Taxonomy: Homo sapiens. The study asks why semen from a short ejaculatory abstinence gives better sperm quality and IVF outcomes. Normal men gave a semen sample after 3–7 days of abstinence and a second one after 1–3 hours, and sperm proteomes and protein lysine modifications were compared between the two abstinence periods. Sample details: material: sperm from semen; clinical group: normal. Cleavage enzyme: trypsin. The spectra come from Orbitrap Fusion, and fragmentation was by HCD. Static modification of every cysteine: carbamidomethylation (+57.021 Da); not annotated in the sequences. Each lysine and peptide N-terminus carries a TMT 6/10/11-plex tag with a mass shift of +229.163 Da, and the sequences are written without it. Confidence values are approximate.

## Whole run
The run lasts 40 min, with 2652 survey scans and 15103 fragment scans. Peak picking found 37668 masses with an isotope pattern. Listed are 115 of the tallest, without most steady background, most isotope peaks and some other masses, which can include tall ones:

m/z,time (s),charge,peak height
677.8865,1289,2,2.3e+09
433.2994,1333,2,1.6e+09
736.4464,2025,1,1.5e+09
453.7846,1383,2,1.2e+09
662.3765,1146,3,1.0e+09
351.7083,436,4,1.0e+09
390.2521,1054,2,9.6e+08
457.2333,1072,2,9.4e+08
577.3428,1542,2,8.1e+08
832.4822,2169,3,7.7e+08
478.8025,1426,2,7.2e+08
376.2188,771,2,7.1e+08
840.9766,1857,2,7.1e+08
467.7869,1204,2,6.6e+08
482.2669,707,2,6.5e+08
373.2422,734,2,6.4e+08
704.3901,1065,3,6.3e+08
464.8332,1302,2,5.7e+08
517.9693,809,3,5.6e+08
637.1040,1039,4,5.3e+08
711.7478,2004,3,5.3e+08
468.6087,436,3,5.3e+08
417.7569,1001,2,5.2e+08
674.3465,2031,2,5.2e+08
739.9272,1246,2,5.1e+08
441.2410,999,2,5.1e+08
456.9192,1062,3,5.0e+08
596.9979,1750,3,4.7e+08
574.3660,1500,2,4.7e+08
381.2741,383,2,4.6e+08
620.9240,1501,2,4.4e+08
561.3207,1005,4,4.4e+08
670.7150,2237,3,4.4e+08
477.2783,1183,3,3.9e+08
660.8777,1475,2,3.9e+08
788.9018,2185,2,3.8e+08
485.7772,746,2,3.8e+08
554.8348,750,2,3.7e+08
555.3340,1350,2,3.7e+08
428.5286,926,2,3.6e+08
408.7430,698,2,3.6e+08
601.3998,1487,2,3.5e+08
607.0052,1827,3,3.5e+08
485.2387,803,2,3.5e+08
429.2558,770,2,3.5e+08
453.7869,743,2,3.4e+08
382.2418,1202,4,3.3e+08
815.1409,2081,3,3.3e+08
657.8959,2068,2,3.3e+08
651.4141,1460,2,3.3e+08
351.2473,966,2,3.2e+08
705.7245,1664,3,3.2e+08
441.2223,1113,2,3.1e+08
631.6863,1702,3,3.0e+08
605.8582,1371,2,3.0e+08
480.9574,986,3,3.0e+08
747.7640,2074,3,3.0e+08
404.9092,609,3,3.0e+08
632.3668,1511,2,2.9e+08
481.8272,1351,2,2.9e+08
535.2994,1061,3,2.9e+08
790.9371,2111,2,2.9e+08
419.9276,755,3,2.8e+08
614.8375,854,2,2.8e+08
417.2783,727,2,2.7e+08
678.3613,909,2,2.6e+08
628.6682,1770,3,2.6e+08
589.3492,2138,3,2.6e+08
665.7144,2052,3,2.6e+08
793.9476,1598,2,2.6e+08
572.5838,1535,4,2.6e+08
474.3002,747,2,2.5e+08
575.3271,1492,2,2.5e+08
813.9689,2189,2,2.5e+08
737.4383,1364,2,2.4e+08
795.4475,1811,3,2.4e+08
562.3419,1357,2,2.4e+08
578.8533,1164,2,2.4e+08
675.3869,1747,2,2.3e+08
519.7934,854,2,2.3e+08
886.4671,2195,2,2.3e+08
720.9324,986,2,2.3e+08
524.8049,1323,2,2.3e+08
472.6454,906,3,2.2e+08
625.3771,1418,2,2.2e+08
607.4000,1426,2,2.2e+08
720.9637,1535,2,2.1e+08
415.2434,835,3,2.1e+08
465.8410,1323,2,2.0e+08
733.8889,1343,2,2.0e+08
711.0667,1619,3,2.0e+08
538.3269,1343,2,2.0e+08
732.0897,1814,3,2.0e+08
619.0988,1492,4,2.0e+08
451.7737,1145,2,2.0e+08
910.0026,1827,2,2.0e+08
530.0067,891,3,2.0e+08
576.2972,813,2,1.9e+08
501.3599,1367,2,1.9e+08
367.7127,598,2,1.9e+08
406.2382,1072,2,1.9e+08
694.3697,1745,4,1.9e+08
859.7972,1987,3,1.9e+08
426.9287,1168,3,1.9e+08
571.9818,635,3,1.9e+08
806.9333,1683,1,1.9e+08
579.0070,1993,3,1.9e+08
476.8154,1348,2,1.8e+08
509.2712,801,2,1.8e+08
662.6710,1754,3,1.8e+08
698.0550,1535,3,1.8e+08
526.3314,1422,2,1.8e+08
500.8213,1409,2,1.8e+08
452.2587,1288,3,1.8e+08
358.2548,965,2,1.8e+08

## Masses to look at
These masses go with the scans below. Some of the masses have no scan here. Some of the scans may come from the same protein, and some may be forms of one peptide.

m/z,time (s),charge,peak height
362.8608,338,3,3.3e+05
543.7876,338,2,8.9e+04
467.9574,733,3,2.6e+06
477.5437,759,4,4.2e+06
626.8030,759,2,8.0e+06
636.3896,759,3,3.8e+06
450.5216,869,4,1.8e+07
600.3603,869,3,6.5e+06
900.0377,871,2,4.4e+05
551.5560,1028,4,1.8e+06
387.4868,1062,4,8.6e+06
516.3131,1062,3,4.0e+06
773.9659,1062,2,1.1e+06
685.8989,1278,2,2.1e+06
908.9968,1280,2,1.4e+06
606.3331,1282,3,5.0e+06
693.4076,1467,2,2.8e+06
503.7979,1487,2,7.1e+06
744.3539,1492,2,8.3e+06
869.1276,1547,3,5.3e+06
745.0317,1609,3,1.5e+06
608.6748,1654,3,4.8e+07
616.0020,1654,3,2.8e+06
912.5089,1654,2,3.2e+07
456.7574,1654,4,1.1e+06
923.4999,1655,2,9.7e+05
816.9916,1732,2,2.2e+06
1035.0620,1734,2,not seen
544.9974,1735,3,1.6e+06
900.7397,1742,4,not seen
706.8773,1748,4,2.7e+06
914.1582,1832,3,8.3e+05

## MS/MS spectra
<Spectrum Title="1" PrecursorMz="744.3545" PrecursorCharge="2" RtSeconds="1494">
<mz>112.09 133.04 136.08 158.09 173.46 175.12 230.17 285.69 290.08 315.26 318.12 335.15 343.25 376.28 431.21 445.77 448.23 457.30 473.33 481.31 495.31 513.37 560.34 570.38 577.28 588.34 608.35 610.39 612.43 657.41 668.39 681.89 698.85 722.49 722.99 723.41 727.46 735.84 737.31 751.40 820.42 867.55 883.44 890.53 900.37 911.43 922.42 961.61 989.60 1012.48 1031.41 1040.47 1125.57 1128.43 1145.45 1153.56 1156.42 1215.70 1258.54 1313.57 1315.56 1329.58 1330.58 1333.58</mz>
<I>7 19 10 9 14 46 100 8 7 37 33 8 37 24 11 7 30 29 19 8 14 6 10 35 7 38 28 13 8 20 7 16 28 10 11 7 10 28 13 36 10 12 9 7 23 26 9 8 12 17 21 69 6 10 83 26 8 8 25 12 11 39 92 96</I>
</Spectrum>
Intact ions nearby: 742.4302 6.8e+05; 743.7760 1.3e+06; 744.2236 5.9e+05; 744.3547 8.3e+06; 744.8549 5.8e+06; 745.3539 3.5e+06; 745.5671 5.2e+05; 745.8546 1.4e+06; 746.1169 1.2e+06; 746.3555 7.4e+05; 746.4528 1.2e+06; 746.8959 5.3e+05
Assignments:
* 112.09 = imm R-NH3
* 133.04 = imm C(cam)
* 136.08 = imm Y
* 158.09 = y1-NH3
* 175.12 = y1
* 230.17 = intact tag
* 290.08 = CE internal
* 315.26 = a1
* 318.12 = y2-NH3
* 335.15 = y2
* 343.25 = b1
* 431.21 = y3-NH3
* 448.23 = y3
* 457.30 = b2
* 560.34 = a3
* 577.28 = y4
* 588.34 = b3
* 723.41 = a4
* 735.84 = precursor-NH3^2
* 737.31 = y5
* 751.40 = b4
* 883.44 = a5
* 900.37 = y6
* 911.43 = b5
* 1012.48 = a6
* 1031.41 = y7
* 1040.47 = b6
* 1125.57 = a7
* 1128.43 = y8-NH3
* 1145.45 = y8
* 1153.56 = b7
Candidates, best first:
* INMYCELCR [99%]
Source protein: E3 ubiquitin-protein ligase TRIM36 (TRIM36, Q9NQ86)

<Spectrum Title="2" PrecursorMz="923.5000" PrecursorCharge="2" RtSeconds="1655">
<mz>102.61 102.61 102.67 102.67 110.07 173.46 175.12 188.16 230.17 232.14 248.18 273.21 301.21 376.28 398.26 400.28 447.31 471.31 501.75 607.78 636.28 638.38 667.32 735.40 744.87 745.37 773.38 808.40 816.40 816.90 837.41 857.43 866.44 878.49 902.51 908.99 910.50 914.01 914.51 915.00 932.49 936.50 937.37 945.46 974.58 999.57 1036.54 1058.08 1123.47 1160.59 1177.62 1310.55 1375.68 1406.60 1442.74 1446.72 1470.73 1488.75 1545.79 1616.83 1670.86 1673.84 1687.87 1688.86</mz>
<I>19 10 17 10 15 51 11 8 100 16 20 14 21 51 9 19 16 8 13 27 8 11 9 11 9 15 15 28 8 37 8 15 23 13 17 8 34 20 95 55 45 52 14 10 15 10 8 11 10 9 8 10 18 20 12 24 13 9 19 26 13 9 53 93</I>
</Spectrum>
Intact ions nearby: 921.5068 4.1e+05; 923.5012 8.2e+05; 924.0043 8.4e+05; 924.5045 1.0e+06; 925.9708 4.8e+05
Assignments:
* 230.17 = intact tag
* 273.21 = a1
* 301.21 = b1
* 376.28 = y1
* 400.28 = b2
* 471.31 = b3
* 910.50 = y5
* 936.50 = b7
* 1160.59 = y7
* 1375.68 = y9
* 1442.74 = a11
* 1446.72 = y10
* 1470.73 = b11
* 1545.79 = y11
Candidates, best first:
* AVASQLDCNFLK with a sodium ion in place of a proton (+21.982 Da) (unlocalised) [90%]
Source protein: 26S proteasome regulatory subunit 10B (PSMC6, P62333)

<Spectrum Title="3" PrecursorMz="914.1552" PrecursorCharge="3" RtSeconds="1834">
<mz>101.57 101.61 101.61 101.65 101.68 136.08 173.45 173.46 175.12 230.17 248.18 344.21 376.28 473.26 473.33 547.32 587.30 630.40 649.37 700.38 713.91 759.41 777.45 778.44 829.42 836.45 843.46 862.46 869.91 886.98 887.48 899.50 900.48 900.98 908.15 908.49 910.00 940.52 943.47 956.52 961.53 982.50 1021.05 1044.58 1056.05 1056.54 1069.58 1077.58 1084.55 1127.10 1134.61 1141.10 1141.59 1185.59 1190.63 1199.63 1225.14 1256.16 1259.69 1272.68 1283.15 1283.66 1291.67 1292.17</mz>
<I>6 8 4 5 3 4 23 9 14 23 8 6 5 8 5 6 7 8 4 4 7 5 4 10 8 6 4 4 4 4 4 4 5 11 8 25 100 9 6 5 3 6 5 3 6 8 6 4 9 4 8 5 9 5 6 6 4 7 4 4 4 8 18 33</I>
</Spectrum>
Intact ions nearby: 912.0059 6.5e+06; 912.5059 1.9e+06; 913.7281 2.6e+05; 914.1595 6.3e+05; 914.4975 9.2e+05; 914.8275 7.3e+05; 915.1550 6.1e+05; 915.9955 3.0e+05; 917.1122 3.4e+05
Assignments:
* 136.08 = imm Y
* 175.12 = y1
* 230.17 = intact tag
* 344.21 = b1
* 473.26 = b2
* 587.30 = b3
* 630.40 = y6
* 700.38 = b4
* 713.91 = y10^2
* 777.45 = y7
* 778.44 = y11^2
* 829.42 = b5
* 836.45 = b10^2
* 899.50 = y13^2
* 900.98 = b11^2
* 908.15 = precursor-H2O^3
* 908.49 = precursor-NH3^3
* 940.52 = y8
* 943.47 = b6
* 956.52 = y14^2
* 982.50 = b12^2
* 1021.05 = y15^2
* 1056.05 = b13^2
* 1056.54 = b7
* 1069.58 = y9
* 1077.58 = y16^2
* 1084.55 = b14^2
* 1134.61 = y17^2
* 1141.10 = b15^2
* 1141.59 = b15^2 isotope
* 1185.59 = b8
* 1190.63 = b16^2
* 1225.14 = b17-H2O^2
* 1283.66 = b18^2
Candidates, best first:
* NENLENLEEKEYFGIVSVR [99%]
Source protein: Glycoprotein integral membrane protein 1 (GINM1, Q9NU53)

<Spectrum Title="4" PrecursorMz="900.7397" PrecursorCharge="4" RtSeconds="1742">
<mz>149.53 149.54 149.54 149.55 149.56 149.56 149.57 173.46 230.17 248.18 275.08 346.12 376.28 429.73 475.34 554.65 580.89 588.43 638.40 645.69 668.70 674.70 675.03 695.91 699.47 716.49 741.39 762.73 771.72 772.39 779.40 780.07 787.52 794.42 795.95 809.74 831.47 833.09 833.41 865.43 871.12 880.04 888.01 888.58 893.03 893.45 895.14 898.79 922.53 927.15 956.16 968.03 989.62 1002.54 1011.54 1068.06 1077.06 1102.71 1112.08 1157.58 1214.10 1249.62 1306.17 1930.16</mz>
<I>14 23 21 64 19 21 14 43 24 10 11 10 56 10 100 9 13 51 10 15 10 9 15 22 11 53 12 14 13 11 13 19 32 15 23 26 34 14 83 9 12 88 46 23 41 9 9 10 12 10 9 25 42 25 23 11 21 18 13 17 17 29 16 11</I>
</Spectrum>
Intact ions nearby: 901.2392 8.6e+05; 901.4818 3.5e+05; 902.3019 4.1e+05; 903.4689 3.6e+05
Assignments:
* 230.17 = intact tag
* 275.08 = CN internal
* 346.12 = CNA internal
* 376.28 = y1
* 475.34 = y2
* 554.65 = b9^3
* 580.89 = b4^2
* 588.43 = y3
* 638.40 = b5^2
* 645.69 = b11^3
* 674.70 = b12^3
* 675.03 = b12^3 isotope
* 695.91 = b6^2
* 699.47 = y4-NH3
* 716.49 = y4
* 771.72 = b14^3
* 787.52 = y5
* 795.95 = b8^2
* 809.74 = b15^3
* 831.47 = b9^2
* 833.41 = b16^3
* 871.12 = b17^3
* 888.01 = b10^2
* 888.58 = y6
* 968.03 = b11^2
* 989.62 = y7
* 1002.54 = b12-H2O^2
* 1011.54 = b12^2
* 1068.06 = b13-H2O^2
* 1077.06 = b13^2
* 1102.71 = y8
* 1214.10 = b15^2
* 1249.62 = b16^2
* 1306.17 = b17^2
Candidates, best first:
* KKTDDDAEAICSMCNALTTAQIVK [99%]
Source protein: Unconventional myosin-Va (MYO5A, Q9Y4I1)

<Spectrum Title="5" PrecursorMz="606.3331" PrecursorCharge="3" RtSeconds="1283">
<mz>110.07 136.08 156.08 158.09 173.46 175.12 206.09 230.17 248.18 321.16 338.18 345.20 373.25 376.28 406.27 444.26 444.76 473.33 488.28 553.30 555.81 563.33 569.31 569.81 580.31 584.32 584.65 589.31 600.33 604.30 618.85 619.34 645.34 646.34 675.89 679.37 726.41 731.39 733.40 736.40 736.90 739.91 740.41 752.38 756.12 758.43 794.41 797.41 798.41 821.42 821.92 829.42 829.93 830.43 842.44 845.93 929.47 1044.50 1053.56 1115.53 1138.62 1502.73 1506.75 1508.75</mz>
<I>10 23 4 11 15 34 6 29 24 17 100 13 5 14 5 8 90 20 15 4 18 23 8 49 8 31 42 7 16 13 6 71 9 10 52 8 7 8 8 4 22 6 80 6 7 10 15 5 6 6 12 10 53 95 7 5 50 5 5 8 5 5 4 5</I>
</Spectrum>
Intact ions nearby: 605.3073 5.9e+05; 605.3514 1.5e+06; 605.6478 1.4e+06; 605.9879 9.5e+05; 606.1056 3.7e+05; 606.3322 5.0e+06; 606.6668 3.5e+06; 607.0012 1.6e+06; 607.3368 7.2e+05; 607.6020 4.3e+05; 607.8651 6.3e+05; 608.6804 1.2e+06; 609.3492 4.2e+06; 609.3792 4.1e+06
Assignments:
* 136.08 = imm Y
* 158.09 = y1-NH3
* 175.12 = y1
* 230.17 = intact tag
* 321.16 = y2-NH3
* 338.18 = y2
* 345.20 = b1
* 444.76 = b4^2
* 488.28 = b5^2
* 569.81 = b6^2
* 580.31 = y4
* 600.33 = precursor-H2O^3
* 619.34 = b7^2
* 675.89 = b8^2
* 679.37 = y5
* 736.90 = y10^2
* 740.41 = b9^2
* 842.44 = y6
* 929.47 = y7
* 1044.50 = y8
* 1115.53 = y9
* 1138.62 = b6
Candidates, best first:
* DKADSYVLEYR [99%]
Source protein: E3 ubiquitin-protein ligase TRIM36 (TRIM36, Q9NQ86)

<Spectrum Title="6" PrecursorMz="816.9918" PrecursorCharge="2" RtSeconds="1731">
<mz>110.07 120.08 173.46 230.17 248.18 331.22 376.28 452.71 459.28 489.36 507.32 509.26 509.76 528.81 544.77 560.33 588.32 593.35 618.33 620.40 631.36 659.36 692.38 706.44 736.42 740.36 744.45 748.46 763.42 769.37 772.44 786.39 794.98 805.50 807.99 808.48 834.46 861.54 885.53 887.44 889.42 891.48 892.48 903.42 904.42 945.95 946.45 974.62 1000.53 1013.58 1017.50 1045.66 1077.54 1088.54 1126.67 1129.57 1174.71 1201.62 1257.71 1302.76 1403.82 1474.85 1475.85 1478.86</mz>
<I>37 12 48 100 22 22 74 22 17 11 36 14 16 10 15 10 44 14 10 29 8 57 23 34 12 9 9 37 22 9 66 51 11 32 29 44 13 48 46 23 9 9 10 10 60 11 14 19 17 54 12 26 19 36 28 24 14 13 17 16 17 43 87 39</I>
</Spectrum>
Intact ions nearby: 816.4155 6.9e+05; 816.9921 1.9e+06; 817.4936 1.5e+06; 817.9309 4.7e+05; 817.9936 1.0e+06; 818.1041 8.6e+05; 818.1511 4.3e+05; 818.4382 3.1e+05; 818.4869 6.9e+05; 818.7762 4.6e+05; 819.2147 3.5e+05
Assignments:
* 230.17 = intact tag
* 331.22 = b1
* 376.28 = y1
* 459.28 = b2
* 507.32 = y2
* 560.33 = a3
* 588.32 = b3
* 620.40 = y3
* 631.36 = a4
* 659.36 = b4
* 744.45 = a5
* 748.46 = y4
* 772.44 = b5
* 807.99 = precursor-H2O^2
* 808.48 = precursor-NH3^2
* 861.54 = y5
* 885.53 = b6
* 974.62 = y6
* 1013.58 = b7
* 1045.66 = y7
* 1126.67 = b8
* 1174.71 = y8
* 1257.71 = b9
* 1302.76 = y9
Candidates, best first:
* TQEAIIQIMK [99%]
Source protein: Cullin-5 (CUL5, Q93034)

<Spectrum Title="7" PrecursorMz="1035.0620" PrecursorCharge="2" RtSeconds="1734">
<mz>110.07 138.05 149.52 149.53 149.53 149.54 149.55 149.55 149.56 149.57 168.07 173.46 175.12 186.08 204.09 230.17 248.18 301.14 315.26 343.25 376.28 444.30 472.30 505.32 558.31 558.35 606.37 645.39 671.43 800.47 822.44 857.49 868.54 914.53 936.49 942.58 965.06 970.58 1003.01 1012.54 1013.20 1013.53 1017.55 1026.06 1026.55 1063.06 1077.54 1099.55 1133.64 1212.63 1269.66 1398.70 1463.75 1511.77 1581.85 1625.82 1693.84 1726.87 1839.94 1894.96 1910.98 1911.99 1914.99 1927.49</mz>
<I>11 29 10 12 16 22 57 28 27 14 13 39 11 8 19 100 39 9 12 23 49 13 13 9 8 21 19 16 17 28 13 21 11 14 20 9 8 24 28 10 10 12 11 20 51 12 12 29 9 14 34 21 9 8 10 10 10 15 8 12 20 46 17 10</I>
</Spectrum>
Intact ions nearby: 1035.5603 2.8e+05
Assignments:
* 230.17 = intact tag
* 315.26 = a1
* 343.25 = b1
* 376.28 = y1
* 444.30 = b2
* 505.32 = y2
* 558.35 = b3
* 606.37 = y3
* 671.43 = b4
* 800.47 = b5
* 822.44 = y5
* 857.49 = b6
* 936.49 = y6
* 942.58 = a7
* 970.58 = b7
* 1026.06 = precursor-H2O^2
* 1026.55 = precursor-NH3^2
* 1099.55 = y7
* 1133.64 = b8
* 1212.63 = y8
* 1269.66 = y9
* 1398.70 = y10
* 1463.75 = b11
* 1511.77 = y11
* 1625.82 = y12
* 1693.84 = b13
* 1726.87 = y13
Candidates, best first:
* LTNLEGIYNSETEK [99%]
Source protein: Unconventional myosin-Va (MYO5A, Q9Y4I1)

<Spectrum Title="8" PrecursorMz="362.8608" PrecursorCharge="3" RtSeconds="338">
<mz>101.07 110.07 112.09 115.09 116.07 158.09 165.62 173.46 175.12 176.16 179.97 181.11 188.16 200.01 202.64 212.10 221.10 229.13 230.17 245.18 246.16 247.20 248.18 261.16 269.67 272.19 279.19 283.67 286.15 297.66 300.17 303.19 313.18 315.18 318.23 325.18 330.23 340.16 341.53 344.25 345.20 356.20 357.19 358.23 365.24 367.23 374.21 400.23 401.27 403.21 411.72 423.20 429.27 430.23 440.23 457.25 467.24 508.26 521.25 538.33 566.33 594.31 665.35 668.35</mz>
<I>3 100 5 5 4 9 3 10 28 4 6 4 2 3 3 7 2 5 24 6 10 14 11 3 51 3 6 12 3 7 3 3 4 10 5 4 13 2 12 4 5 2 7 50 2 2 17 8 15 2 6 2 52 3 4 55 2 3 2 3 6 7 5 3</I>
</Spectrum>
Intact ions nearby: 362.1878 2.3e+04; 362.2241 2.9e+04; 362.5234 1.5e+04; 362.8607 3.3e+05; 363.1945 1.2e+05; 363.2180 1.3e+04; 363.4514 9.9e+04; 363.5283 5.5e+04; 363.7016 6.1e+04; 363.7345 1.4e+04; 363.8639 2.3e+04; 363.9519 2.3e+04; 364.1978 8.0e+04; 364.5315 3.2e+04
Assignments:
* 101.07 = imm Q
* 110.07 = imm H
* 112.09 = imm R-NH3
* 158.09 = y1-NH3
* 175.12 = y1
* 229.13 = y2-NH3
* 230.17 = intact tag
* 246.16 = y2
* 283.67 = b3^2
* 330.23 = a1
* 341.53 = precursor-CH4SO^3
* 356.20 = y3-H2O
* 358.23 = b1
* 374.21 = y3
* 401.27 = a2
* 429.27 = b2
* 457.25 = y4-CH4SO
* 521.25 = y4
* 538.33 = a3
* 566.33 = b3
* 594.31 = y5-CH4SO
* 665.35 = y6-CH4SO
Candidates, best first:
* QAHM(ox)QAR [99%]
Source protein: Dipeptidyl peptidase 3 (DPP3, Q9NY33)

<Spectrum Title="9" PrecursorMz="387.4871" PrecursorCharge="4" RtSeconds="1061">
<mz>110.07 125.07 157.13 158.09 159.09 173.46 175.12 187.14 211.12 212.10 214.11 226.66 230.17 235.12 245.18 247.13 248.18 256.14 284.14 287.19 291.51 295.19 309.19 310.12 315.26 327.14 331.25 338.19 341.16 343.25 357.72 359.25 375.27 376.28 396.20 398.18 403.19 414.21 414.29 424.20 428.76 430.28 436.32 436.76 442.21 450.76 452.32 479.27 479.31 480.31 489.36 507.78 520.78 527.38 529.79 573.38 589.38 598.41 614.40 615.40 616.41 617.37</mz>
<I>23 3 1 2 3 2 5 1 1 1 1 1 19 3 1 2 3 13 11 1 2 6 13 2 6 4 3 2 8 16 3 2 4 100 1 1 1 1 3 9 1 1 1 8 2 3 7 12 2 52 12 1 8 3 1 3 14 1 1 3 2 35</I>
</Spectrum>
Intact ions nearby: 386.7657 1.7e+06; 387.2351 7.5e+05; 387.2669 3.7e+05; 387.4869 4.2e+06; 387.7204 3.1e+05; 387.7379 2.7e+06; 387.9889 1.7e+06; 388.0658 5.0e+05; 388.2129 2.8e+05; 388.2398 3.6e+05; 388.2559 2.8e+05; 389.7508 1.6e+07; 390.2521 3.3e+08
Assignments:
* 110.07 = imm H
* 159.09 = imm W
* 230.17 = intact tag
* 235.12 = HP internal
* 245.18 = y2^2
* 256.14 = PW-CO internal
* 284.14 = PW internal
* 287.19 = y3-NH3^2
* 309.19 = b3^2
* 315.26 = a1
* 341.16 = PWG internal
* 343.25 = b1
* 357.72 = b4^2
* 359.25 = y1-NH3
* 376.28 = y1
* 442.21 = PWGT internal
* 450.76 = b5^2
* 452.32 = a2
* 479.27 = b6^2
* 480.31 = b2
* 489.36 = y2
* 520.78 = b7-H2O^2
* 529.79 = b7^2
* 573.38 = y3-NH3
* 589.38 = a3
* 617.37 = b3
Candidates, best first:
* IHHPWGTIK [99%]
Source protein: E3 ubiquitin-protein ligase TRIM36 (TRIM36, Q9NQ86)

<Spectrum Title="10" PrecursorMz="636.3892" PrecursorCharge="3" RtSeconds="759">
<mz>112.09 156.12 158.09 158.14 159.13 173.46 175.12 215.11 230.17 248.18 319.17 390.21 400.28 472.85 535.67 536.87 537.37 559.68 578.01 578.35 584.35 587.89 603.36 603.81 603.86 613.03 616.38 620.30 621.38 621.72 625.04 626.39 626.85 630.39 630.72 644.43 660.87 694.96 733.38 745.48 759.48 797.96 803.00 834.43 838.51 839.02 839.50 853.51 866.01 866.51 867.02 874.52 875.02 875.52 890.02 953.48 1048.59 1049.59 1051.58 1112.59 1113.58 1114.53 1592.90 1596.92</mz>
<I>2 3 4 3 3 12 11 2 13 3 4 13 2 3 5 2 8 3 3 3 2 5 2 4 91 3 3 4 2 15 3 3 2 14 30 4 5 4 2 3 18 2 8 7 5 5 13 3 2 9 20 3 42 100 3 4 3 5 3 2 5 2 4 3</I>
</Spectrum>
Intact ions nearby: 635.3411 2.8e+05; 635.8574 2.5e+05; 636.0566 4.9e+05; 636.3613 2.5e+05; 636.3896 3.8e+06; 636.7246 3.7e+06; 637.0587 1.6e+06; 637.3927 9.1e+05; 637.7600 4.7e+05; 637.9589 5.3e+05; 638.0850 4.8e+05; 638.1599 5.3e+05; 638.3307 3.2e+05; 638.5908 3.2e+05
Assignments:
* 112.09 = imm R-NH3
* 158.09 = y1-NH3
* 175.12 = y1
* 215.11 = y2-NH3
* 230.17 = intact tag
* 390.21 = y4
* 472.85 = b2^2
* 537.37 = b3^2
* 587.89 = b4^2
* 620.30 = y6
* 630.39 = precursor-H2O^3
* 630.72 = precursor-NH3^3
* 644.43 = b5^2
* 660.87 = y10^2
* 694.96 = b6^2
* 733.38 = y7
* 759.48 = b7^2
* 803.00 = b8^2
* 834.43 = y8
* 838.51 = b9^2
* 839.02 = b9^2 isotope
* 867.02 = b10^2
Candidates, best first:
* KKETITESAGR [99%]
Source protein: Calcium load-activated calcium channel (TMCO1, Q9UM00)

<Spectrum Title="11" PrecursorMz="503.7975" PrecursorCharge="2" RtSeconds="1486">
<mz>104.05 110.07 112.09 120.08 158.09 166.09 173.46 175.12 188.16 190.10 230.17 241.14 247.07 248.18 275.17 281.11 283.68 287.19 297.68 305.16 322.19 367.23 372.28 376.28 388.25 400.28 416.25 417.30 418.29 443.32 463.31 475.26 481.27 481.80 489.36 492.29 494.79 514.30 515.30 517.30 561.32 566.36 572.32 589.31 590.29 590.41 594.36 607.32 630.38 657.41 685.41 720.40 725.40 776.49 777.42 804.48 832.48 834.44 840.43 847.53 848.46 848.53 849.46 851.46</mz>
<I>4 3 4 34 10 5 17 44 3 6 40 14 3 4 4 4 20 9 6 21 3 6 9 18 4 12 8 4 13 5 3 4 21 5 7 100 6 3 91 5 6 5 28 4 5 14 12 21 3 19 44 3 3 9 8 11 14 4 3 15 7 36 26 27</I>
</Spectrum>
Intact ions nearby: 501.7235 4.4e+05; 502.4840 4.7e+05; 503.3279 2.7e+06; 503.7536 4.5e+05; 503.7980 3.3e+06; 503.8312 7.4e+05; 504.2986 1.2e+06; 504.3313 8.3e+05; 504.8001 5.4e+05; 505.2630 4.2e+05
Assignments:
* 112.09 = imm R-NH3
* 120.08 = imm F
* 158.09 = y1-NH3
* 175.12 = y1
* 230.17 = intact tag
* 287.19 = b1
* 305.16 = y2-NH3
* 322.19 = y2
* 372.28 = a2
* 400.28 = b2
* 475.26 = y4-NH3
* 492.29 = y4
* 494.79 = precursor-H2O^2
* 515.30 = b3
* 572.32 = b4
* 590.29 = y5-NH3
* 607.32 = y5
* 657.41 = a5
* 685.41 = b5
* 720.40 = y6
* 804.48 = a6
* 832.48 = b6
Candidates, best first:
* GIN(deam)GLFR [99%]
Source protein: E3 ubiquitin-protein ligase TRIM36 (TRIM36, Q9NQ86)

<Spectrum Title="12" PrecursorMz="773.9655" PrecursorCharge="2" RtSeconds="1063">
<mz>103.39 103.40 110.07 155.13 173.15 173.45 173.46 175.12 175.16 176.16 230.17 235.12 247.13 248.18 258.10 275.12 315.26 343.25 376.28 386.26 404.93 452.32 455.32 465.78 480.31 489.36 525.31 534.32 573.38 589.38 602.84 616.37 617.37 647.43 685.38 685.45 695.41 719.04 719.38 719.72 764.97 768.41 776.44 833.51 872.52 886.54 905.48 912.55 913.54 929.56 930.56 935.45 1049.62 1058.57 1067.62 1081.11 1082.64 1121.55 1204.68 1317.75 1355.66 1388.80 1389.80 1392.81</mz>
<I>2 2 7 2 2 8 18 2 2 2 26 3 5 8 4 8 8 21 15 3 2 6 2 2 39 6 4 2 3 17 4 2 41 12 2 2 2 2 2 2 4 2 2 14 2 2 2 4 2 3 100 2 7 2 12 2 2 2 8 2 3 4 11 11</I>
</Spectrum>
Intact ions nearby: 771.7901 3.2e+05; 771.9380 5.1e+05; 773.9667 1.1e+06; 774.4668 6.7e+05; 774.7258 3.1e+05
Same neutral mass as scan 9, at another charge and at about the same time. Shared peaks include that scan's b1, b2, b3, y1 and y2.
Assignments:
* 110.07 = imm H
* 230.17 = intact tag
* 235.12 = HP internal
* 247.13 = HH-CO internal
* 275.12 = HH internal
* 315.26 = a1
* 343.25 = b1
* 376.28 = y1
* 452.32 = a2
* 465.78 = y6^2
* 480.31 = b2
* 489.36 = y2
* 525.31 = y7-H2O^2
* 534.32 = y7^2
* 573.38 = y3-NH3
* 589.38 = a3
* 602.84 = y8^2
* 617.37 = b3
* 647.43 = y4
* 764.97 = precursor-H2O^2
* 833.51 = y5
* 912.55 = y6-H2O
* 930.56 = y6
* 1049.62 = y7-H2O
* 1058.57 = b7
* 1067.62 = y7
* 1204.68 = y8
Candidates, best first:
* IHHPWGTIK [99%]
Source protein: E3 ubiquitin-protein ligase TRIM36 (TRIM36, Q9NQ86)

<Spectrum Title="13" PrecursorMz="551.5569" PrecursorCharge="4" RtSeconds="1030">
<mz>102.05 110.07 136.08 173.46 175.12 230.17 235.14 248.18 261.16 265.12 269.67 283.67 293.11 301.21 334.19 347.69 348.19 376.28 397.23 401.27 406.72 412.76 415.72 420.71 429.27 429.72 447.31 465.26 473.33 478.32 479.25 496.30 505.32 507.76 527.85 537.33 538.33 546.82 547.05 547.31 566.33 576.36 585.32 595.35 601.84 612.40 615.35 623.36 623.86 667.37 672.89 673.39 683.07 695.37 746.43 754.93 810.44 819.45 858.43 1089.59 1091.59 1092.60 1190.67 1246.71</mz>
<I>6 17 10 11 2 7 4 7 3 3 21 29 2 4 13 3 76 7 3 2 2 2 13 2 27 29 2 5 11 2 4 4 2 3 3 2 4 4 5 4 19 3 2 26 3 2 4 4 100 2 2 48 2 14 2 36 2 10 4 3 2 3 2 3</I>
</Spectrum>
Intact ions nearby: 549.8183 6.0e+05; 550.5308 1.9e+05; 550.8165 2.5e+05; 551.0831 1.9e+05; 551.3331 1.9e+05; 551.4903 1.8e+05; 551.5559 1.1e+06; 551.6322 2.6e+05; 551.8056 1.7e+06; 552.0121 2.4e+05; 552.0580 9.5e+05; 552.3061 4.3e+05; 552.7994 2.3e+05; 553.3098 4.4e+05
Assignments:
* 102.05 = imm E
* 110.07 = imm H
* 136.08 = imm Y
* 230.17 = intact tag
* 265.12 = EY-CO internal
* 283.67 = b3^2
* 293.11 = EY internal
* 301.21 = b1
* 348.19 = b4^2
* 376.28 = y1
* 397.23 = y8^3
* 401.27 = a2
* 420.71 = b5-H2O^2
* 429.27 = b2
* 429.72 = b5^2
* 473.33 = y2
* 479.25 = b6^2
* 496.30 = y6^2
* 507.76 = b7^2
* 538.33 = a3
* 546.82 = y7^2
* 547.05 = precursor-H2O^4
* 566.33 = b3
* 595.35 = y8^2
* 612.40 = y3-NH3
* 615.35 = y9-NH3^2
* 623.86 = y9^2
* 667.37 = a4
* 673.39 = y10^2
* 695.37 = b4
* 754.93 = y11^2
* 810.44 = y12-H2O^2
* 819.45 = y12^2
* 858.43 = b5
* 1246.71 = y9
Candidates, best first:
* AQHEYVGPTTNFRPK [99%]
Source protein: E3 ubiquitin-protein ligase TRIM36 (TRIM36, Q9NQ86)

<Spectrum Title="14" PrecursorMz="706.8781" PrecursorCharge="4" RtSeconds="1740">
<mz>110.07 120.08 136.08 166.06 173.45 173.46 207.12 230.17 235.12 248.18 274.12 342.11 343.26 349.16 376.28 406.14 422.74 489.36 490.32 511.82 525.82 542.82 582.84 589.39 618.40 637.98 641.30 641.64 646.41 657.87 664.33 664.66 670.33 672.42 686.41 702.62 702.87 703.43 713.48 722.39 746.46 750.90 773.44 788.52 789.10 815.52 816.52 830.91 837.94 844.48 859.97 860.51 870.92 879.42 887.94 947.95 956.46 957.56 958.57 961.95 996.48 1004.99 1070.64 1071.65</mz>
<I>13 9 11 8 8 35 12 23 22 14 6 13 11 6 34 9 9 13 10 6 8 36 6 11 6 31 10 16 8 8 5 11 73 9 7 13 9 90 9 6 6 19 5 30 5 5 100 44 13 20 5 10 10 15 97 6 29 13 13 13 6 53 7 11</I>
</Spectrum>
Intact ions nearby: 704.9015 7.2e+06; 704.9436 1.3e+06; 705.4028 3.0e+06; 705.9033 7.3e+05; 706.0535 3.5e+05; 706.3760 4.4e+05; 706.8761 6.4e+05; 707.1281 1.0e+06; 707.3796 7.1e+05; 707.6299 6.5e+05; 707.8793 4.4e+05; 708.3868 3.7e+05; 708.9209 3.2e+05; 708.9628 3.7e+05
Assignments:
* 110.07 = imm H
* 120.08 = imm F
* 136.08 = imm Y
* 207.12 = PH-CO internal
* 230.17 = intact tag
* 235.12 = PH internal
* 343.26 = b1
* 349.16 = PHN internal
* 376.28 = y1
* 490.32 = b2
* 525.82 = b8^2
* 542.82 = y6^2
* 582.84 = b9^2
* 589.39 = b3
* 637.98 = y13^3
* 646.41 = b4
* 657.87 = y8^2
* 670.33 = y14^3
* 686.41 = y3
* 702.62 = precursor-NH3^4
* 702.87 = precursor-NH3^4 isotope
* 703.43 = b5
* 722.39 = y9^2
* 750.90 = y10^2
* 788.52 = a6
* 816.52 = b6
* 830.91 = y11^2
* 879.42 = y12-NH3^2
* 887.94 = y12^2
* 947.95 = y13-NH3^2
* 956.46 = y13^2
* 996.48 = y14-NH3^2
* 1004.99 = y14^2
Candidates, best first:
* IFVGGIPHNCGETELREYFK [99%]
Source protein: DAZ-associated protein 1 (DAZAP1, Q96EP5)

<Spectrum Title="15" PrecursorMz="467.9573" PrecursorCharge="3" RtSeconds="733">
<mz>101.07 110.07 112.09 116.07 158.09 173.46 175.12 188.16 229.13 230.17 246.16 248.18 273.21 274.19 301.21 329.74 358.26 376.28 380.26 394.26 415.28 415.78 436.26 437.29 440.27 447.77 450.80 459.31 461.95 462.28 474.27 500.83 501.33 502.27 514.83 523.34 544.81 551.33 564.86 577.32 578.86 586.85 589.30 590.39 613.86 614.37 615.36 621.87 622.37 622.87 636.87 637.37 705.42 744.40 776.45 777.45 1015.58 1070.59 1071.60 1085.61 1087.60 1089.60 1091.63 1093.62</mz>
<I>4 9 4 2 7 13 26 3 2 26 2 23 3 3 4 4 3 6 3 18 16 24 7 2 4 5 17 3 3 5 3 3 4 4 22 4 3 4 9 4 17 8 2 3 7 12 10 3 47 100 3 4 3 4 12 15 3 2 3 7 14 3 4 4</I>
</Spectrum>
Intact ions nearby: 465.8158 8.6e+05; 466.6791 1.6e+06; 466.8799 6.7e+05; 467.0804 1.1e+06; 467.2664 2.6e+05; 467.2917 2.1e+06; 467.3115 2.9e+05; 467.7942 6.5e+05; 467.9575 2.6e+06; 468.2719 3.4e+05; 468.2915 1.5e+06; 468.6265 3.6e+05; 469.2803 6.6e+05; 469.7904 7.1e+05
Assignments:
* 101.07 = imm Q
* 112.09 = imm R-NH3
* 158.09 = y1-NH3
* 175.12 = y1
* 229.13 = y2-NH3
* 230.17 = intact tag
* 246.16 = y2
* 273.21 = a1
* 301.21 = b1
* 329.74 = b2^2
* 394.26 = b3^2
* 450.80 = b4^2
* 461.95 = precursor-H2O^3
* 462.28 = precursor-NH3^3
* 502.27 = y4
* 514.83 = b5^2
* 551.33 = y7^2
* 578.86 = b6^2
* 614.37 = b7^2
* 615.36 = y5
* 744.40 = y6
Candidates, best first:
* AKELQQAR [99%]
Source protein: Coatomer subunit delta (ARCN1, P48444)

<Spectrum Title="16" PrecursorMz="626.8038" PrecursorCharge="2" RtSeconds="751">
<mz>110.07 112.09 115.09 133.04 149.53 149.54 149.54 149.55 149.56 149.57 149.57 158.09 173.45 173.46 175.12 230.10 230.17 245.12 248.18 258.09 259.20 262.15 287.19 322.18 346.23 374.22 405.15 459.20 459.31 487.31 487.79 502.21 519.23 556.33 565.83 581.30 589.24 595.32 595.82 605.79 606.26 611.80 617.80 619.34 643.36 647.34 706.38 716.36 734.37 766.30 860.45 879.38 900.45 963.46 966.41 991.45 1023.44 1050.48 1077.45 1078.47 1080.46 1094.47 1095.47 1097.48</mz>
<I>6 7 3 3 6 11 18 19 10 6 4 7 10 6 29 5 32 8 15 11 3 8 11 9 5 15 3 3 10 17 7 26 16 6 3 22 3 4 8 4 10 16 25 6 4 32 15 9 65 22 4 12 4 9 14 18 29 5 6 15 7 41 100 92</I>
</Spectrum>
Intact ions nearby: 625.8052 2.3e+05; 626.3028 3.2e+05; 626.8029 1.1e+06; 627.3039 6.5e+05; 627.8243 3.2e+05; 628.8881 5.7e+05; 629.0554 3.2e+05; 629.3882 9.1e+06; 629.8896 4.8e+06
Assignments:
* 112.09 = imm R-NH3
* 133.04 = imm C(cam)
* 158.09 = y1-NH3
* 175.12 = y1
* 230.17 = intact tag
* 245.12 = y2-NH3
* 259.20 = a1
* 262.15 = y2
* 287.19 = b1
* 346.23 = a2
* 374.22 = b2
* 459.31 = a3
* 487.31 = b3
* 502.21 = y4-NH3
* 519.23 = y4
* 589.24 = y5-NH3
* 606.26 = y5
* 617.80 = precursor-H2O^2
* 619.34 = a4
* 647.34 = b4
* 706.38 = a5
* 716.36 = b5-H2O
* 734.37 = b5
* 766.30 = y6
* 879.38 = y7
* 963.46 = a7
* 966.41 = y8
* 991.45 = b7
Candidates, best first:
* GSICSPCSR [99%]
Source protein: E3 ubiquitin-protein ligase TRIM36 (TRIM36, Q9NQ86)

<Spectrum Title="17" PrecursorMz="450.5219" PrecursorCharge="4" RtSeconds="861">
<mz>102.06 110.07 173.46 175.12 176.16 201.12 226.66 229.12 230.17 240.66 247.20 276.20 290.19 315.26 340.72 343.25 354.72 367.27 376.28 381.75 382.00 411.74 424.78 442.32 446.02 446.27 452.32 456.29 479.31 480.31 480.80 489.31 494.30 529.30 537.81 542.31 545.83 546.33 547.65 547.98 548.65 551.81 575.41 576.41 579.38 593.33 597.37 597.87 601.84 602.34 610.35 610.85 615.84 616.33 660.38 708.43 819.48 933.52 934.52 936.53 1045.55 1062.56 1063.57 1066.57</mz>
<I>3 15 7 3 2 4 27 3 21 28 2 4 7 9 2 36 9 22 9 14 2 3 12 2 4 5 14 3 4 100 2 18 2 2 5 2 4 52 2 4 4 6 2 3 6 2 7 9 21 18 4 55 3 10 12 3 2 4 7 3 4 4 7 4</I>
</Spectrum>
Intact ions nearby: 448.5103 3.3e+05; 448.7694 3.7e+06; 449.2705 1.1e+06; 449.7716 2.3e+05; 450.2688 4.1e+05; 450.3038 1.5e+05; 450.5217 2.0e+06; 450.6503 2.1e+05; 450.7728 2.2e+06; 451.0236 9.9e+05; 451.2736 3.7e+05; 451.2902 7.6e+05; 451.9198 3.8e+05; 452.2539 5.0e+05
Assignments:
* 102.06 = imm E
* 110.07 = imm H
* 201.12 = VE-CO internal
* 229.12 = VE internal
* 230.17 = intact tag
* 240.66 = b2^2
* 290.19 = b3^2
* 315.26 = a1
* 343.25 = b1
* 354.72 = b4^2
* 367.27 = y2^2
* 376.28 = y1
* 411.74 = b5^2
* 424.78 = y3^2
* 446.02 = precursor-H2O^4
* 446.27 = precursor-NH3^4
* 452.32 = a2
* 480.31 = b2
* 489.31 = y4^2
* 537.81 = y5-NH3^2
* 546.33 = y5^2
* 579.38 = b3
* 601.84 = y6-H2O^2
* 602.34 = y6-NH3^2
* 610.85 = y6^2
* 660.38 = y7^2
* 708.43 = b4
Candidates, best first:
* LHVENEDKK [99%]
Source protein: Coatomer subunit delta (ARCN1, P48444)

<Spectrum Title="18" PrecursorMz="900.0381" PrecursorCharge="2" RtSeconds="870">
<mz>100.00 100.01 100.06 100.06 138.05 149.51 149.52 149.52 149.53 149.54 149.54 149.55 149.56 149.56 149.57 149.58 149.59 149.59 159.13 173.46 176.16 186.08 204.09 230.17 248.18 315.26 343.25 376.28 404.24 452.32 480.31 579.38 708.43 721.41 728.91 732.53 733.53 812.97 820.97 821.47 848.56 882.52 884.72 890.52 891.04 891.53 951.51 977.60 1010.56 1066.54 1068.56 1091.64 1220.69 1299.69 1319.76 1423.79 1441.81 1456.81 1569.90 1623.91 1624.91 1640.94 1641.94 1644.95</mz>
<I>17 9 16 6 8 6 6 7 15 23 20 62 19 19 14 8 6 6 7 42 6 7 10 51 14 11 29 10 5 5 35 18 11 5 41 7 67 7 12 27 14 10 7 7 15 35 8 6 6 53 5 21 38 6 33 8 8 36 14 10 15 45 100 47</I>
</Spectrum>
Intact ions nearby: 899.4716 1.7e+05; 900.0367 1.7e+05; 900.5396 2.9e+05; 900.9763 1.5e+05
The same neutral mass as scan 17, in a different charge state and at about the same time. Shared peaks include that scan's b1, b2, b3, b4 and y1.
Assignments:
* 230.17 = intact tag
* 315.26 = a1
* 343.25 = b1
* 376.28 = y1
* 452.32 = a2
* 480.31 = b2
* 579.38 = b3
* 708.43 = b4
* 728.91 = y8^2
* 733.53 = y2
* 848.56 = y3
* 891.04 = precursor-H2O^2
* 891.53 = precursor-NH3^2
* 951.51 = b6
* 977.60 = y4
* 1066.54 = b7
* 1091.64 = y5
* 1220.69 = y6
* 1319.76 = y7
* 1423.79 = b8
* 1456.81 = y8
Candidates, best first:
* LHVENEDKK [99%]
Source protein: Coatomer subunit delta (ARCN1, P48444)

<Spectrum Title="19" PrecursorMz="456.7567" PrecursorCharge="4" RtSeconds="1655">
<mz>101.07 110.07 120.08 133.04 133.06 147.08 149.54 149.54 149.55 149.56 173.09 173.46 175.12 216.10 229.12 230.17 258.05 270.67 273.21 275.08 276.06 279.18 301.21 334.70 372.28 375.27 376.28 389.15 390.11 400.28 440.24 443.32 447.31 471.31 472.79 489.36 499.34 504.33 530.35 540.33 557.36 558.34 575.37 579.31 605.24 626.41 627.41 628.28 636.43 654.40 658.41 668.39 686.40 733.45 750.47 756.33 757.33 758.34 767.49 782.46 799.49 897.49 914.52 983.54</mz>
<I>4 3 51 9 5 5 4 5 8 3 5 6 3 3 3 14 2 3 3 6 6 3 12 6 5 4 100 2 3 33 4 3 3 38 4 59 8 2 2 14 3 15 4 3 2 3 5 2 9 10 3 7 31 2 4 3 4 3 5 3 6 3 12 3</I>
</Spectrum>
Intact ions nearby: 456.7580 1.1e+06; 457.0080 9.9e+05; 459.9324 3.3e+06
Compared with scan 2, this peptide measures about 21.99 Da lighter. The peaks in common include scan 2's b1, b2, b3 and y1. Shifted by that mass: that scan's b7 to 914.52.
Assignments:
* 101.07 = imm Q
* 120.08 = imm F
* 133.04 = imm C(cam)
* 216.10 = SQ internal
* 229.12 = LD internal
* 230.17 = intact tag
* 273.21 = a1
* 275.08 = CN internal
* 276.06 = DC internal
* 301.21 = b1
* 372.28 = a2
* 376.28 = y1
* 389.15 = LDC internal
* 390.11 = DCN internal
* 400.28 = b2
* 443.32 = a3
* 471.31 = b3
* 489.36 = y2
* 530.35 = a4
* 540.33 = b4-H2O
* 558.34 = b4
* 636.43 = y3
* 668.39 = b5-H2O
* 686.40 = b5
* 733.45 = y4-NH3
* 750.47 = y4
* 782.46 = b6-NH3
* 799.49 = b6
* 897.49 = b7-NH3
* 914.52 = b7
Candidates, best first:
* AVASQLDCNFLK [99%]
Source protein: 26S proteasome regulatory subunit 10B (PSMC6, P62333)

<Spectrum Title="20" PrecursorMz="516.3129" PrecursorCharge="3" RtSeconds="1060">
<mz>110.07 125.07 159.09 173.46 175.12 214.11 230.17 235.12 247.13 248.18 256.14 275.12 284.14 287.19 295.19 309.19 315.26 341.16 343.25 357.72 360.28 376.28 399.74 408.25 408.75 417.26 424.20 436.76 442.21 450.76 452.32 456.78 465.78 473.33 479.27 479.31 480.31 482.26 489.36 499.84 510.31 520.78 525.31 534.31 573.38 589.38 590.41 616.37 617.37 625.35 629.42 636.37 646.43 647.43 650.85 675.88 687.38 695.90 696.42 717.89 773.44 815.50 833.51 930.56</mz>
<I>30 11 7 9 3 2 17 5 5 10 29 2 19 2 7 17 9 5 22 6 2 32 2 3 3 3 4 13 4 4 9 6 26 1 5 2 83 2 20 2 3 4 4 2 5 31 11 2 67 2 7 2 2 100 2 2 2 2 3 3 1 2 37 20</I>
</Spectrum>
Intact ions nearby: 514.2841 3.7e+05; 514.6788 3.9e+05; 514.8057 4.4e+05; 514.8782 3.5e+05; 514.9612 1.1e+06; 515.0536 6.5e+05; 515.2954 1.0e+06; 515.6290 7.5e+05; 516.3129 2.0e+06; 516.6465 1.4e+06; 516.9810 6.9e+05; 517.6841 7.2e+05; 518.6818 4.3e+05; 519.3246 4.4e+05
Same neutral mass as scan 12, in a different charge state and at about the same time. Shared peaks include scan 12's b3, y1, y2, y4, y5, y6, y6^2 and y7^2.
Assignments:
* 110.07 = imm H
* 159.09 = imm W
* 230.17 = intact tag
* 235.12 = HP internal
* 247.13 = HH-CO internal
* 256.14 = PW-CO internal
* 275.12 = HH internal
* 284.14 = PW internal
* 287.19 = y3-NH3^2
* 309.19 = b3^2
* 315.26 = a1
* 341.16 = PWG internal
* 343.25 = b1
* 357.72 = b4^2
* 376.28 = y1
* 408.25 = y5-H2O^2
* 408.75 = y5-NH3^2
* 417.26 = y5^2
* 442.21 = PWGT internal
* 450.76 = b5^2
* 452.32 = a2
* 456.78 = y6-H2O^2
* 465.78 = y6^2
* 479.27 = b6^2
* 480.31 = b2
* 489.36 = y2
* 510.31 = precursor-H2O^3
* 520.78 = b7-H2O^2
* 525.31 = y7-H2O^2
* 534.31 = y7^2
* 573.38 = y3-NH3
* 589.38 = a3
* 590.41 = y3
* 617.37 = b3
* 629.42 = y4-H2O
* 647.43 = y4
* 696.42 = b4-H2O
* 815.50 = y5-H2O
* 833.51 = y5
* 930.56 = y6
Candidates, best first:
* IHHPWGTIK [99%]
Source protein: E3 ubiquitin-protein ligase TRIM36 (TRIM36, Q9NQ86)

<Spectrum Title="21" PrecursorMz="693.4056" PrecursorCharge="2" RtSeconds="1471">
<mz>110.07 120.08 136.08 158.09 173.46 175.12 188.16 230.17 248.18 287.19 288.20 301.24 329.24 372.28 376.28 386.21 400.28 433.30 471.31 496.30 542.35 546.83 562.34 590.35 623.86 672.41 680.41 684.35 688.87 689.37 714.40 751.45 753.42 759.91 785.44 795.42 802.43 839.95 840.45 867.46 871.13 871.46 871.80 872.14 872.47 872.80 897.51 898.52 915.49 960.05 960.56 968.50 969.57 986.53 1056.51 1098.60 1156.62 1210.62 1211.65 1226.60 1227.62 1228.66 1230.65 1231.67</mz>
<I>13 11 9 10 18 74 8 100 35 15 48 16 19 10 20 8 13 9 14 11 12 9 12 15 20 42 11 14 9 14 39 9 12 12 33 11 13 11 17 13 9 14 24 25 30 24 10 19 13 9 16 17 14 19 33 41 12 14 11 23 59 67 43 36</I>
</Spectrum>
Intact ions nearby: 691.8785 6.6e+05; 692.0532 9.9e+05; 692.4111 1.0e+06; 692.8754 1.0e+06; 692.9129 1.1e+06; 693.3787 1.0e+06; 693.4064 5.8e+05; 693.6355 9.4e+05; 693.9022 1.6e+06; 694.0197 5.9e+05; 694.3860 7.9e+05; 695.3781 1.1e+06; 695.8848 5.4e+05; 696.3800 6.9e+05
Assignments:
* 158.09 = y1-NH3
* 175.12 = y1
* 230.17 = intact tag
* 287.19 = b1
* 288.20 = y2
* 372.28 = a2
* 400.28 = b2
* 471.31 = b3
* 542.35 = b4
* 672.41 = y6
* 714.40 = b6
* 785.44 = b7
* 898.52 = b8
* 915.49 = y9
* 986.53 = y10
* 1098.60 = b10
Candidates, best first:
* GLAAGDAIAEIR [90%]
Source protein: Dual specificity protein phosphatase 23 (DUSP23, Q9BVJ7)
Probably mixed in: VFNYNTLER/2 at m/z 692.88, with b3 590.35, b4 753.42, b5 867.46, b6 968.50, y8 1056.51

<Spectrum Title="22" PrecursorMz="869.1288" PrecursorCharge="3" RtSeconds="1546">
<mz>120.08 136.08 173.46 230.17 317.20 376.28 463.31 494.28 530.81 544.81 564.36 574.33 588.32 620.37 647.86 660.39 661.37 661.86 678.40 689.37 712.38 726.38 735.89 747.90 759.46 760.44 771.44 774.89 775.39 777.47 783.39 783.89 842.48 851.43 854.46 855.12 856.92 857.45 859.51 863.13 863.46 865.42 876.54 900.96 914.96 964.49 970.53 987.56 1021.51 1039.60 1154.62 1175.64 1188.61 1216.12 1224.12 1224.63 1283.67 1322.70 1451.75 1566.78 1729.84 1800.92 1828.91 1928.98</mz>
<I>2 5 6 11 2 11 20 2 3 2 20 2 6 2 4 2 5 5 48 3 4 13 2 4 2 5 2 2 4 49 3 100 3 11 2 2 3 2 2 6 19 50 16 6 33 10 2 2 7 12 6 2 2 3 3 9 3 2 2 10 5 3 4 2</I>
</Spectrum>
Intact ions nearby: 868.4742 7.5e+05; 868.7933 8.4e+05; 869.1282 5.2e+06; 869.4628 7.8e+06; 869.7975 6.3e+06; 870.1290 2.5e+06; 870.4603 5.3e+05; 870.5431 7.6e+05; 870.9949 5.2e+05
Assignments:
* 120.08 = imm F
* 136.08 = imm Y
* 230.17 = intact tag
* 317.20 = b1
* 376.28 = y1
* 463.31 = y2
* 494.28 = b7^2
* 544.81 = b8^2
* 564.36 = y3
* 588.32 = b9^2
* 620.37 = b3
* 660.39 = y4-H2O
* 661.37 = y4-NH3
* 661.86 = b10^2
* 678.40 = y4
* 726.38 = b11^2
* 759.46 = y5-H2O
* 760.44 = y5-NH3
* 771.44 = b5-NH3
* 774.89 = b12-H2O^2
* 775.39 = b12-H2O^2 isotope
* 777.47 = y5
* 783.89 = b12^2
* 863.13 = precursor-H2O^3
* 863.46 = precursor-NH3^3
* 865.42 = b13^2
* 876.54 = y6
* 914.96 = b14^2
* 964.49 = b15^2
* 970.53 = b7-NH3
* 987.56 = b7
* 1021.51 = b16^2
* 1039.60 = y7
* 1154.62 = y8
* 1175.64 = b9
* 1283.67 = y9
* 1322.70 = b10
* 1451.75 = b11
* 1566.78 = b12
* 1729.84 = b13
* 1800.92 = a14
* 1828.91 = b14
Candidates, best first:
* SFRPAAQTSFEDYVVNTSK [99%]
Source protein: E3 ubiquitin-protein ligase TRIM36 (TRIM36, Q9NQ86)

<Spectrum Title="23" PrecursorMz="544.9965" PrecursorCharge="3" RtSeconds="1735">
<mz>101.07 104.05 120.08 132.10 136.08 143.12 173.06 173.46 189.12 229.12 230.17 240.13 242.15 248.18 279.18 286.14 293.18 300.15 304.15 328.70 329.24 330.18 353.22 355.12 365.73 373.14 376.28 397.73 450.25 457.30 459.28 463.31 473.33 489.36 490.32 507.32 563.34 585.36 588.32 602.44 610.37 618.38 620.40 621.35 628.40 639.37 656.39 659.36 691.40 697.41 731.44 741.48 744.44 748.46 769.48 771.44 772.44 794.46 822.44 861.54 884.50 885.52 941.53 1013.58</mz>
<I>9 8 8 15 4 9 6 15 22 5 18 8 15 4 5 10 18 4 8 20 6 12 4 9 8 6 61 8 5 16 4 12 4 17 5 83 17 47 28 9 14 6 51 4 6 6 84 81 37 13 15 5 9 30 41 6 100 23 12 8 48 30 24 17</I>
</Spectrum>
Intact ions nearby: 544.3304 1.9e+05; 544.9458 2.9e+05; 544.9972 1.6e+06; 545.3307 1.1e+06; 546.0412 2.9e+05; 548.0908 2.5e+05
The same neutral mass as scan 6, at another charge and at about the same time. Shared peaks include that scan's b5, b6, b7, y1, y2, y3, y4 and y5.
Assignments:
* 101.07 = imm Q
* 104.05 = imm M
* 230.17 = intact tag
* 242.15 = IQ internal
* 376.28 = y1
* 459.28 = b2
* 507.32 = y2
* 588.32 = b3
* 620.40 = y3
* 659.36 = b4
* 731.44 = y4-NH3
* 744.44 = a5
* 748.46 = y4
* 772.44 = b5
* 861.54 = y5
* 885.52 = b6
* 1013.58 = b7
Candidates, best first:
* TQEAIIQIMK [99%]
Source protein: Cullin-5 (CUL5, Q93034)

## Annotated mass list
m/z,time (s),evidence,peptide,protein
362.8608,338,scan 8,QAHM(ox)QAR,DPP3
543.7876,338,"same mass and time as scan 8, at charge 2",QAHM(ox)QAR,DPP3
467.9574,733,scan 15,AKELQQAR,ARCN1
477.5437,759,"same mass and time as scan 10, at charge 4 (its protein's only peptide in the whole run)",KKETITESAGR,TMCO1 (rests on one peptide)
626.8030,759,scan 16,GSICSPCSR,TRIM36
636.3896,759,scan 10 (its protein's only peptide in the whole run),KKETITESAGR,TMCO1 (rests on one peptide)
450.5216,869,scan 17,LHVENEDKK,ARCN1
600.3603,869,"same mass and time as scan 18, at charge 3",LHVENEDKK,ARCN1
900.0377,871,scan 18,LHVENEDKK,ARCN1
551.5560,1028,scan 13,AQHEYVGPTTNFRPK,TRIM36
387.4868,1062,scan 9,IHHPWGTIK,TRIM36
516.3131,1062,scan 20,IHHPWGTIK,TRIM36
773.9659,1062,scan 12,IHHPWGTIK,TRIM36
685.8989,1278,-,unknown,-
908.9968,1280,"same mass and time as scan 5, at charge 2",DKADSYVLEYR,TRIM36
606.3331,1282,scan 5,DKADSYVLEYR,TRIM36
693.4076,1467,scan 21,GLAAGDAIAEIR,DUSP23
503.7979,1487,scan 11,GIN(deam)GLFR,TRIM36
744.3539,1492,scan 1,INMYCELCR,TRIM36
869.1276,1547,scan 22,SFRPAAQTSFEDYVVNTSK,TRIM36
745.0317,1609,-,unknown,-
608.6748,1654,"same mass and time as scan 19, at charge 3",AVASQLDCNFLK,PSMC6
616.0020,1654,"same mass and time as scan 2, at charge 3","AVASQLDCNFLK, carrying a sodium ion in place of a proton (+21.982 Da) at an undetermined site",PSMC6
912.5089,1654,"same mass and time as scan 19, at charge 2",AVASQLDCNFLK,PSMC6
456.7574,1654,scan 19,AVASQLDCNFLK,PSMC6
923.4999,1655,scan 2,"AVASQLDCNFLK and a sodium ion in place of a proton (+21.982 Da), position not fixed by the fragments",PSMC6
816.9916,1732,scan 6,TQEAIIQIMK,CUL5
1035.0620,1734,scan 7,LTNLEGIYNSETEK,MYO5A
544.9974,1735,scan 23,TQEAIIQIMK,CUL5
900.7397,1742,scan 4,KKTDDDAEAICSMCNALTTAQIVK,MYO5A
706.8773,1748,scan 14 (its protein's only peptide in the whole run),IFVGGIPHNCGETELREYFK,DAZAP1 (rests on one peptide)
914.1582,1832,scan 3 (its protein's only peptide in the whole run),NENLENLEEKEYFGIVSVR,GINM1 (rests on one peptide)

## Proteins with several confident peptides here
- Scans 1, 5, 9, 11, 12, 13, 16, 20 and 22: 7 peptides of E3 ubiquitin-protein ligase TRIM36 (TRIM36, Q9NQ86). These scans cover residues 128-134, 185-208, 220-228, 384-402, 443-453 and 493-501 of its 728 residues.
- Scans 4 and 7: 2 peptides of Unconventional myosin-Va (MYO5A, Q9Y4I1). These scans cover residues 950-963 and 1758-1781 of its 1855 residues.
- Scans 15, 17 and 18: 2 peptides of Coatomer subunit delta (ARCN1, P48444). These scans cover residues 163-170 and 315-323 of its 511 residues.